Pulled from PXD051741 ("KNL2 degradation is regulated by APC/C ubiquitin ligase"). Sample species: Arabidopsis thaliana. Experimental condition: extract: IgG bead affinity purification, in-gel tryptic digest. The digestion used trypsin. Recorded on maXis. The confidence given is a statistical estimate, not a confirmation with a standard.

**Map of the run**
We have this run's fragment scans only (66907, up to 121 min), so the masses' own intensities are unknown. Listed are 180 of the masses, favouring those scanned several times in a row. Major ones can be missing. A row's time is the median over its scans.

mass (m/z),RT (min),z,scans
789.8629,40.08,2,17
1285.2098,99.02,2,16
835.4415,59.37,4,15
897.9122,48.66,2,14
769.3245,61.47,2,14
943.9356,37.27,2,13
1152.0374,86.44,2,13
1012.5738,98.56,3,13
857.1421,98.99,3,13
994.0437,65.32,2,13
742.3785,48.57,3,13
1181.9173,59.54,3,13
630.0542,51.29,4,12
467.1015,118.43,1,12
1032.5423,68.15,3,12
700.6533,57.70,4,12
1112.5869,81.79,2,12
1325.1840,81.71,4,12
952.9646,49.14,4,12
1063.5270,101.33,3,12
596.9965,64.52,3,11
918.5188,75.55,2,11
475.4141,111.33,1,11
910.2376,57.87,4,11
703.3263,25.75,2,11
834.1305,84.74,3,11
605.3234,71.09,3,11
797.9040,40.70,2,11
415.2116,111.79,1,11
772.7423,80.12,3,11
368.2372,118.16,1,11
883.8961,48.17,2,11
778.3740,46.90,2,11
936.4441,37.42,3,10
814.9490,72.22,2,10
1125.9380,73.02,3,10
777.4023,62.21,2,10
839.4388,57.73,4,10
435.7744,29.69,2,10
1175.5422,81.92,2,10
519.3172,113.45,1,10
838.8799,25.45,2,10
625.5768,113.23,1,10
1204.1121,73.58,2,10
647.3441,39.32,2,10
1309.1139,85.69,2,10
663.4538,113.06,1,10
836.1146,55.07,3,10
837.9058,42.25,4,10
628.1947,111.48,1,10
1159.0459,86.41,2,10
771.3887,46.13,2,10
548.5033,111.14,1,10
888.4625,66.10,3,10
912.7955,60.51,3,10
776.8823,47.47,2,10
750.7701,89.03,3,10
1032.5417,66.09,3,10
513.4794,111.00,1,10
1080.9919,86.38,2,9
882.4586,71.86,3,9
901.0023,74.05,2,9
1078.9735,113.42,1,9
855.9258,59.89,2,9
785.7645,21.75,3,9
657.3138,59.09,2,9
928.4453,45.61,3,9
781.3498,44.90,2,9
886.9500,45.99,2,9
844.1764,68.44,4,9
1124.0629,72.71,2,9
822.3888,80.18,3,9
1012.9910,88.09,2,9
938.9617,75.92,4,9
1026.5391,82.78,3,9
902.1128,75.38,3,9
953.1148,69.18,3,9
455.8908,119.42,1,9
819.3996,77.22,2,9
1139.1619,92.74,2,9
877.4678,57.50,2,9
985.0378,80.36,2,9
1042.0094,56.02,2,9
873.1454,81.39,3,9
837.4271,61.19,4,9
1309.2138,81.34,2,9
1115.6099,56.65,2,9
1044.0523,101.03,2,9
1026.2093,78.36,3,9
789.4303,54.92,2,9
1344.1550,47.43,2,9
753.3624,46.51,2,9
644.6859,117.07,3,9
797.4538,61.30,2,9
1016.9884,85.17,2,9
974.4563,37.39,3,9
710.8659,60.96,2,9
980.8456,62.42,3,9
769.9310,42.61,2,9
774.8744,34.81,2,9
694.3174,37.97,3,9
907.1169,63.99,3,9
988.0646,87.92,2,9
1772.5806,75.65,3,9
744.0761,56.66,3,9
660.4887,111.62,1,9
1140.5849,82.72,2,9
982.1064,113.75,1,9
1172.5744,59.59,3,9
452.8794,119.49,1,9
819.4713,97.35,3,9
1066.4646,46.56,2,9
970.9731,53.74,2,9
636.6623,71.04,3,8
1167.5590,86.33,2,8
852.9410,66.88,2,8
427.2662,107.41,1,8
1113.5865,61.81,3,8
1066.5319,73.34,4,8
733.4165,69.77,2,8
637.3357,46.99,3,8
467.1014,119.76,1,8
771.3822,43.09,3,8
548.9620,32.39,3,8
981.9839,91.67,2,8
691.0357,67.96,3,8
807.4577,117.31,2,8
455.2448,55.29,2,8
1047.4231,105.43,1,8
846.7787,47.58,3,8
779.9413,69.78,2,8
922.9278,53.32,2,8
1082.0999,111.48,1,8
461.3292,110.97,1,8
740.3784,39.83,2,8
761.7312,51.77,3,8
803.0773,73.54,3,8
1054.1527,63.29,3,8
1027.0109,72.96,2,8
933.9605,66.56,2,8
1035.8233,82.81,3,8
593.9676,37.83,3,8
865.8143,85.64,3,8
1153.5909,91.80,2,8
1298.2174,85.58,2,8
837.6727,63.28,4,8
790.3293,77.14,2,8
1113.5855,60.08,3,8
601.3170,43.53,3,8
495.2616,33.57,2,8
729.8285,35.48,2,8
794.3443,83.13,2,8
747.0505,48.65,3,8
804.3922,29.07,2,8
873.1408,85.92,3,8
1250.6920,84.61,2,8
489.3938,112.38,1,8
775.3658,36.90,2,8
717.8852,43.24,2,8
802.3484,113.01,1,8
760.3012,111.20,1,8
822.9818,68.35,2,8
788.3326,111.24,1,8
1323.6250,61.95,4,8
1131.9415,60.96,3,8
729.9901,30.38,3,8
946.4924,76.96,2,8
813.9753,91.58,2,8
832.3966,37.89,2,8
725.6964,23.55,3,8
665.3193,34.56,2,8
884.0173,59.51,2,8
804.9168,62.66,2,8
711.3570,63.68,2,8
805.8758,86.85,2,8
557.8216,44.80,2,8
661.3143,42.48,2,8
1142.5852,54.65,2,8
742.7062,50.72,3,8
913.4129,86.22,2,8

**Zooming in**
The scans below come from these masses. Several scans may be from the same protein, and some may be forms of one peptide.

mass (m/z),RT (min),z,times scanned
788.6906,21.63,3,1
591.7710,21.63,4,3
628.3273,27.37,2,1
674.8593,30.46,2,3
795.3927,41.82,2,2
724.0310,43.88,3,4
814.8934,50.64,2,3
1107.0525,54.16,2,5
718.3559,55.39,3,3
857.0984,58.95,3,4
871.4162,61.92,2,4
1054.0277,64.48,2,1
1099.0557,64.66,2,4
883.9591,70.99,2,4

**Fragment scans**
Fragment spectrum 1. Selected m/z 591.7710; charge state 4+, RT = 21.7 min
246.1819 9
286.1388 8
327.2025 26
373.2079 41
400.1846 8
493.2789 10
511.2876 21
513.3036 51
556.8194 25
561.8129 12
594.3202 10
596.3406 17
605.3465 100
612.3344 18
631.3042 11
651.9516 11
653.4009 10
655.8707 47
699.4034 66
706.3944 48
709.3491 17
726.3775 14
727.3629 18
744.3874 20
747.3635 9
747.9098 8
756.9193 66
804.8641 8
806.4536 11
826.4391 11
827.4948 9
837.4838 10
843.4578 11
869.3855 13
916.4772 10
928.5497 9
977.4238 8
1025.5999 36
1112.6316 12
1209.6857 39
Peptide matches:
1. EPLASEEDGTKDESEEKEDVK (0.90)
Fragment annotation: y2 246.18, y17^3+ 651.95, y14^2+ 804.86, y15^2+ 869.39, y17^2+ 977.42

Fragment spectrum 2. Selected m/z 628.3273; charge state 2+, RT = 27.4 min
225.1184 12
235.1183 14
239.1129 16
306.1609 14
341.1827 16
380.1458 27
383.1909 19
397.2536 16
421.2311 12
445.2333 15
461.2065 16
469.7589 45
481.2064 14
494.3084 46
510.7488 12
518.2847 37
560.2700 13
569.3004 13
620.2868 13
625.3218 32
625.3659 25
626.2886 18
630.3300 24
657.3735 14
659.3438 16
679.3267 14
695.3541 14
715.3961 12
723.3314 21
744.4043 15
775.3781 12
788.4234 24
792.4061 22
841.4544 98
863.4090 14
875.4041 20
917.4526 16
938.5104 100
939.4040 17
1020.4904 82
Peptide matches:
1. YGPPPSYPHLK (0.99)
Fragment annotation: y3 397.25, y7^2+ 421.23, y8^2+ 469.76, y4 494.31, y9^2+ 518.28, y5 657.37, int. PSYPHL 695.35, y6 744.40, y7 841.45, y8 938.51

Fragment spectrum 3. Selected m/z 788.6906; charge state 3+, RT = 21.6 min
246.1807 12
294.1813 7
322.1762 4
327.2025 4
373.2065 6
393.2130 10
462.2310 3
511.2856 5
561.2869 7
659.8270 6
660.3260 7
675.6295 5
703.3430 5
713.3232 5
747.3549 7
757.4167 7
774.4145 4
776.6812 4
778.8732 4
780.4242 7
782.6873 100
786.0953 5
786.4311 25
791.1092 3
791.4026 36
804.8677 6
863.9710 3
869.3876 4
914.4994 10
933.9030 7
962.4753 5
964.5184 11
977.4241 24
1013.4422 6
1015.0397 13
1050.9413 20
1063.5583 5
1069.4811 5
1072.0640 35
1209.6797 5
Same neutral mass as scan 1, at another charge and at about the same time. The peaks in common include scan 1's y2, y14^2+, y15^2+ and y17^2+.
Peptide matches:
1. EPLASEEDGTKDESEEKEDVK (0.90)
Fragment annotation: y2 246.18, b3-18 322.18, b4-18 393.21, y18^3+ 675.63, y19^3+ 713.32, y13^2+ 747.35, precursor-18^3+ 782.69, y14^2+ 804.87, y15^2+ 869.39, y16^2+ 933.90, y17^2+ 977.42, b19-18^2+ 1050.94, y19^2+ 1069.48

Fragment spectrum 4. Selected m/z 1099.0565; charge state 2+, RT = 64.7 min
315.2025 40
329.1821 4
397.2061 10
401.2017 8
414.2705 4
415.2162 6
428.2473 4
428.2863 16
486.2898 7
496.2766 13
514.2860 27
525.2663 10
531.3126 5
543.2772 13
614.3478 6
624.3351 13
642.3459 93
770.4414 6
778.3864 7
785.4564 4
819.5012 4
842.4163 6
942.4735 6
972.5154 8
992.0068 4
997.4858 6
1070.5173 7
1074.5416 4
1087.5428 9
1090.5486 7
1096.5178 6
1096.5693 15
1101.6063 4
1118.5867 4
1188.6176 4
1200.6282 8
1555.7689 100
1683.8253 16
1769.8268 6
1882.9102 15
Peptide matches:
1. VDVSLQPEELDAMENVLPAK (0.99)
Fragment annotation: y3 315.20, int. SLQ 329.18, b4 401.20, int. DVSL 415.22, int. VSLQ 428.25, y4 428.29, a5 486.29, b5-18 496.28, b5 514.29, a6 614.35, b6-18 624.34, b6 642.35, y7 770.44, y14^2+ 778.39, y15^2+ 842.42, y17^2+ 942.47, y9 972.52, y18^2+ 992.01, b9 997.49, y10-17 1070.52, y10 1087.54, precursor-17^2+ 1090.55, y11 1200.63, y14 1555.77, y15 1683.83, b16 1769.83, b17 1882.91

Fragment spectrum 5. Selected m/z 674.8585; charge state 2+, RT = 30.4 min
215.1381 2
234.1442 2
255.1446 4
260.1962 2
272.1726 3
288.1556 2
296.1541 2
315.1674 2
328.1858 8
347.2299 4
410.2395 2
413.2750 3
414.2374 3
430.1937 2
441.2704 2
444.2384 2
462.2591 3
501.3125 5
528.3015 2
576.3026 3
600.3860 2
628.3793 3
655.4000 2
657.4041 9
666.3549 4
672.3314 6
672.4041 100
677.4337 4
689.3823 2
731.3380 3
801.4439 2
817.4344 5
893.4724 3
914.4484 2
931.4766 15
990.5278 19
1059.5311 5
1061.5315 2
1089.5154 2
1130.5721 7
Peptide matches:
1. ETKPGFLSNDLK (0.90)
Fragment annotation: y2 260.20, y5 576.30, precursor-17^2+ 666.35, y6 689.38, y8 893.47, y9 990.53, a10 1061.53, b10 1089.52

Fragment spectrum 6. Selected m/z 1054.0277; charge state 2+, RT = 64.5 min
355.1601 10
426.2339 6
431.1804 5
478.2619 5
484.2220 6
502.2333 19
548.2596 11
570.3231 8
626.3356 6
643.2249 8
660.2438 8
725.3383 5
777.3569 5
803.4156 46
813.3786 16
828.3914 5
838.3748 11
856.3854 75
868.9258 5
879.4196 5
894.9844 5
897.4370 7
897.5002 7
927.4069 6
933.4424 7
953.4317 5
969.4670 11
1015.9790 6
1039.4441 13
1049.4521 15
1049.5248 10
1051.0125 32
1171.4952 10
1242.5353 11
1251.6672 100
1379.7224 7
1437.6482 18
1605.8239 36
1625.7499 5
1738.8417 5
Peptide matches:
1. EALGMPEGAPPPWLINMQR (0.90)
Fragment annotation: int. PEGA 355.16, b5-18 484.22, b5 502.23, y4 548.26, y10^2+ 626.34, y14^2+ 803.42, a9 828.39, b9-18 838.37, b9 856.39, y15^2+ 868.93, y16^2+ 897.44, b10 953.43, y10 1251.67, y12 1379.72, y14 1605.82

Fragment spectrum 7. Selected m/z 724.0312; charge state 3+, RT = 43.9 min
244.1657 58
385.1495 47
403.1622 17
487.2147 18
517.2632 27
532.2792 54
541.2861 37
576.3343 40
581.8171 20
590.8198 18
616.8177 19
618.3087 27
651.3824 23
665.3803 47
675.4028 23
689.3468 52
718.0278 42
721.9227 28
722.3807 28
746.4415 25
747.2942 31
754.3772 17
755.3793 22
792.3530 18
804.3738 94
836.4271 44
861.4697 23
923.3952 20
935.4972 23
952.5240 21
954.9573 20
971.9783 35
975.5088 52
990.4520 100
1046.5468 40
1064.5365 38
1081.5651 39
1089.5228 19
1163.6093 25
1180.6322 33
Peptide matches:
1. QVSARPDVVEVWDATSADPK (0.99)
Fragment annotation: y2 244.17, y9-17^2+ 487.21, y5 517.26, b10-18^2+ 532.28, b10^2+ 541.29, b11-18^2+ 581.82, b11^2+ 590.82, y6 618.31, y7 689.35, precursor-18^3+ 718.03, b7 754.38, y8 804.37, b8-17 836.43, b9-17 935.50, b9 952.52, b18-18^2+ 954.96, y18^2+ 971.98, y9 990.45, b10-17 1064.54, b10 1081.57, y10 1089.52, b11-17 1163.61, b11 1180.63

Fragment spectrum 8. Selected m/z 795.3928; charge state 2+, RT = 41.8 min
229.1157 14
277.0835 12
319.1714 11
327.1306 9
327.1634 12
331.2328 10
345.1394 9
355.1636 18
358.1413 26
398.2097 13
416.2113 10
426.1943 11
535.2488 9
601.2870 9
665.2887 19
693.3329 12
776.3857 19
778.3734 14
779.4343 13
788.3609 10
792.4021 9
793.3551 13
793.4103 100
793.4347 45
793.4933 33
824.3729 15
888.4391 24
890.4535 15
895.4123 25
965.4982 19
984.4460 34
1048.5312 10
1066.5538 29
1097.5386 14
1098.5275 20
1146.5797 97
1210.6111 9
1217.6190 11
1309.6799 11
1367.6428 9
Peptide matches:
1. GESVAPGTLLGTSHTY (0.90)
Fragment annotation: int. APGT 327.16, b4-18 355.16, b5-18 426.19, y6 665.29, y7 778.37, y11 1146.58, y12 1217.62

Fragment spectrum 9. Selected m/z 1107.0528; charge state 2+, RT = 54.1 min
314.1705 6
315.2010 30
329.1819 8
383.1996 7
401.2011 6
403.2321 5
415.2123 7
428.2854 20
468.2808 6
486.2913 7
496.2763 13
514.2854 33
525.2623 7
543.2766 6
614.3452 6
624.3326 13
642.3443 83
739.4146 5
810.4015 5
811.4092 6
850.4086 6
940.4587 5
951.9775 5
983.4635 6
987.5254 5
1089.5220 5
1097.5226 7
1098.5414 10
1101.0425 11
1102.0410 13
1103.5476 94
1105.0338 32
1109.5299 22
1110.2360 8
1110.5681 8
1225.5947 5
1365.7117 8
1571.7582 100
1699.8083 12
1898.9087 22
Against scan 4, the neutral mass is about 15.99 Da heavier. Recurring here: scan 4's b4, b5, b6, y3 and y4. Moved by the same mass, divided by the ion's charge: scan 4's b17 to 1898.91, y10 to 1103.55, y14 to 1571.76, y15 to 1699.81, y15^2+ to 850.41.
Peptide matches:
1. VDVSLQPEELDAM[Oxidation]ENVLPAK (0.90)
Fragment annotation: b3 314.17, y3 315.20, int. SLQ 329.18, b4 401.20, y4 428.29, a5 486.29, b5-18 496.28, b5 514.29, y10-18^2+ 543.28, a6 614.35, b6-18 624.33, b6 642.34, y15^2+ 850.41, precursor-17^2+ 1098.54, y10 1103.55, b10 1110.57, b11 1225.59, y14 1571.76, y15 1699.81, b17 1898.91

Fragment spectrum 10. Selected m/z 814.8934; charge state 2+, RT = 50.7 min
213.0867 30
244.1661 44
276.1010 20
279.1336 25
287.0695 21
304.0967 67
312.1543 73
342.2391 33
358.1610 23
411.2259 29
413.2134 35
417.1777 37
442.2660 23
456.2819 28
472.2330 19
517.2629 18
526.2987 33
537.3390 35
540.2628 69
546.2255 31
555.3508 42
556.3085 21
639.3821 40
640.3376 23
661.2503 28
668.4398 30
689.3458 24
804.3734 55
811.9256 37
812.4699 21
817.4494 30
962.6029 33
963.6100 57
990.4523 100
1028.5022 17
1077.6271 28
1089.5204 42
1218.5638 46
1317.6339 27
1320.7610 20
Relative to scan 7, this peptide measures about 541.30 Da lighter. Recurring here: that scan's y2, y5, y7, y8, y9 and y10. Moved by the same mass: scan 7's b9 to 411.23 (b4 here), b10 to 540.26 (b5 here).
Peptide matches:
1. PDVVEVWDATSADPK (0.99)
Fragment annotation: b2 213.09, y2 244.17, b3 312.15, b4 411.23, y5 517.26, b5 540.26, y7 689.35, y8 804.37, y9 990.45, y10 1089.52, y11 1218.56, y12 1317.63

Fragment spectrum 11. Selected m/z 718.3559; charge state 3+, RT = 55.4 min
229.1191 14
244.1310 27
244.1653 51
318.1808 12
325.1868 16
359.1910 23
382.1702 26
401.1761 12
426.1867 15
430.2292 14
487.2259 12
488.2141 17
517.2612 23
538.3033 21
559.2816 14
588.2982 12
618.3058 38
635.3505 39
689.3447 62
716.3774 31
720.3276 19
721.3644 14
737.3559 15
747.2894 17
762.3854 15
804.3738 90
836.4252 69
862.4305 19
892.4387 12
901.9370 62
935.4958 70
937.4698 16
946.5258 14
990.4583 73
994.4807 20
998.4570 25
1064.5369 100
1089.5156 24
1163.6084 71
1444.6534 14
Relative to scan 7, this peptide measures about 17.03 Da lighter. Recurring here: scan 7's y2, y5, y6, y7, y8, y9 and y10. Shifted by that mass: that scan's b7 to 737.36, b9 to 935.50, b10 to 1064.54, b11 to 1163.61.
Peptide matches:
1. [Gln->pyro-Glu]-QVSARPDVVEVWDATSADPK (0.99)
Fragment annotation: int. VE 229.12, y2 244.17, y3 359.19, y4 430.23, y5 517.26, y6 618.31, y7 689.34, b7-17 720.33, b7 737.36, y8 804.37, b8 836.43, b9 935.50, y9 990.46, b10 1064.54, y10 1089.52, b11 1163.61

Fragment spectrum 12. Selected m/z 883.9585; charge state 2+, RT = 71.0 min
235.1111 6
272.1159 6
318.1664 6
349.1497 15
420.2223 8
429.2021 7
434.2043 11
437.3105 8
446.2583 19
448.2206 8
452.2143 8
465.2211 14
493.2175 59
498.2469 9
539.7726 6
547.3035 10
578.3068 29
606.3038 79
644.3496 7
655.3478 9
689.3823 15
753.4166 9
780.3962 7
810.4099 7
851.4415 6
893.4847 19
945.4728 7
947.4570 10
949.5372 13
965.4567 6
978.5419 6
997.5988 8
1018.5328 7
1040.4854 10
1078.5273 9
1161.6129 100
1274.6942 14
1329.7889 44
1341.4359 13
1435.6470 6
Peptide matches:
1. [Gln->pyro-Glu]-QPFHLPDFIAATGIEK (0.90)
Fragment annotation: y4 446.26, a4 465.22, b4 493.22, b9^2+ 539.77, y5 547.30, a5 578.31, b5 606.30, y7 689.38, b8-18 947.46, y9 949.54, b8 965.46, b9 1078.53, y11 1161.61, y12 1274.69

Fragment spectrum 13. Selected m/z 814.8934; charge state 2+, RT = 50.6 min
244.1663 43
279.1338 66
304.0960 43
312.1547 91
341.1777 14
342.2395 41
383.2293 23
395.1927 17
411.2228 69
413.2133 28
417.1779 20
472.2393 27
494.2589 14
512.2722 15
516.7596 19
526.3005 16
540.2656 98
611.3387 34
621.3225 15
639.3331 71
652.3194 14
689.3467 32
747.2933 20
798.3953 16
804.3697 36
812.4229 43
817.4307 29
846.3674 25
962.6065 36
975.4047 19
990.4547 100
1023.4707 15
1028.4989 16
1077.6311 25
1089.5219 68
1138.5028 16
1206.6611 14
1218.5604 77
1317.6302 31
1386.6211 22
Same precursor as scan 10 and at about the same time. The peaks in common include that scan's b5, y2, y7, y8, y9, y10, y11 and y12.
Peptide matches:
1. PDVVEVWDATSADPK (0.99)
Fragment annotation: y2 244.17, b3 312.15, y3-18 341.18, a4 383.23, b4 411.22, a5 512.27, b5 540.27, a6 611.34, b6-18 621.32, b6 639.33, y7 689.35, y8 804.37, y9 990.45, y10 1089.52, y11 1218.56, y12 1317.63

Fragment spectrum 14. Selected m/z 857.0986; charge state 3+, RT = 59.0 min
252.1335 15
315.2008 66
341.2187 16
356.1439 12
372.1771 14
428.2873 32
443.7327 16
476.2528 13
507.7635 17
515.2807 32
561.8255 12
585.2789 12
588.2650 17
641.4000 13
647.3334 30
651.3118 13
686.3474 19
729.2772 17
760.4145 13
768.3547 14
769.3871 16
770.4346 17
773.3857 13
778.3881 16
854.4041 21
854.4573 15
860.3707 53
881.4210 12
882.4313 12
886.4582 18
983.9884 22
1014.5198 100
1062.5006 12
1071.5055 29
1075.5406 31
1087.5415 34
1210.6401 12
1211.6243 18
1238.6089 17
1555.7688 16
Relative to scan 4, the neutral mass is about 372.18 Da heavier. Shared peaks include scan 4's y3, y4, y7, y10, y14 and y14^2+. Shifted by that mass: that scan's b4 to 773.39 (b7 here), b5 to 886.46 (b8 here), b6 to 1014.52 (b9 here).
Peptide matches:
1. TDRVDVSLQPEELDAMENVLPAK (0.90)
Fragment annotation: y3 315.20, int. PEE 356.14, int. EEL 372.18, y4 428.29, b8^2+ 443.73, b9^2+ 507.76, y6 641.40, b6 686.35, y14-18^2+ 769.39, y7 770.43, b7 773.39, y14^2+ 778.39, b8 886.46, b9 1014.52, b19-18^2+ 1062.50, b19^2+ 1071.51, y10 1087.54, y14 1555.77
Probably co-isolated: LAQYYEWLTLEER [z=2] - b4 476.25, y5 647.33, y6 760.41, b6 768.35, y8 1075.54, y9 1238.61

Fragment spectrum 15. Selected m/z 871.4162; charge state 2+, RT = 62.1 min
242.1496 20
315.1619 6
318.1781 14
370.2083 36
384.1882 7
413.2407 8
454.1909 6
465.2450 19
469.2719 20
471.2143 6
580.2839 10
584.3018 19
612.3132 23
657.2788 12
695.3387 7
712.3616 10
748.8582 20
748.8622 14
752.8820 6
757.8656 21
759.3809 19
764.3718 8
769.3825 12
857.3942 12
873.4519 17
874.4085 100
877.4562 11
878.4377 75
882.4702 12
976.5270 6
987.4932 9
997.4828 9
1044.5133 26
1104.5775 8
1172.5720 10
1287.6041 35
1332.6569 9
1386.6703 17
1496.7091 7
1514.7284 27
Peptide matches:
1. MDIDYQVLHDAFFK (0.90)
Fragment annotation: y6 764.37, y7 877.46, y8 976.53, y9 1104.58

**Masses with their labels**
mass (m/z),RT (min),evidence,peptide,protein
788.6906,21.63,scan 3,EPLASEEDGTKDESEEKEDVK,Proline-rich spliceosome-associated (PSP) family protein (A0A1P8B4Y6)
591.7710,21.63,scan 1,EPLASEEDGTKDESEEKEDVK,Proline-rich spliceosome-associated (PSP) family protein (A0A1P8B4Y6)
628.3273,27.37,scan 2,YGPPPSYPHLK,Proline-rich spliceosome-associated (PSP) family protein (A0A1P8B4Y6)
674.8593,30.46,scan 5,ETKPGFLSNDLK,Proline-rich spliceosome-associated (PSP) family protein (A0A1P8B4Y6)
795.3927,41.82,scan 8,GESVAPGTLLGTSHTY,Proline-rich spliceosome-associated (PSP) family protein (A0A1P8B4Y6)
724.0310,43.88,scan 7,QVSARPDVVEVWDATSADPK,Proline-rich spliceosome-associated (PSP) family protein (A0A1P8B4Y6)
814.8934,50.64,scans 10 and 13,PDVVEVWDATSADPK,Proline-rich spliceosome-associated (PSP) family protein (A0A1P8B4Y6)
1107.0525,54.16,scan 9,VDVSLQPEELDAM[Oxidation]ENVLPAK,Proline-rich spliceosome-associated (PSP) family protein (A0A1P8B4Y6)
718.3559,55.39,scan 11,[Gln->pyro-Glu]-QVSARPDVVEVWDATSADPK,Proline-rich spliceosome-associated (PSP) family protein (A0A1P8B4Y6)
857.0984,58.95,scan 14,TDRVDVSLQPEELDAMENVLPAK,Proline-rich spliceosome-associated (PSP) family protein (A0A1P8B4Y6)
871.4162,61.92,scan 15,MDIDYQVLHDAFFK,Proline-rich spliceosome-associated (PSP) family protein (A0A1P8B4Y6)
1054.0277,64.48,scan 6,EALGMPEGAPPPWLINMQR,Proline-rich spliceosome-associated (PSP) family protein (A0A1P8B4Y6)
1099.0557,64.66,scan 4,VDVSLQPEELDAMENVLPAK,Proline-rich spliceosome-associated (PSP) family protein (A0A1P8B4Y6)
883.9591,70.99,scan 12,[Gln->pyro-Glu]-QPFHLPDFIAATGIEK,Proline-rich spliceosome-associated (PSP) family protein (A0A1P8B4Y6)

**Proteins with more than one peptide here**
- Scans 1, 2, 3, 4, 5, 6, 7, 8, 9, 10, 11, 12, 13, 14 and 15: 11 peptides of Proline-rich spliceosome-associated (PSP) family protein (At4g21660, A0A1P8B4Y6). These scans cover residues 109-129, 170-189, 317-332, 361-374, 400-441, 571-586 and 609-631 of its 678 residues.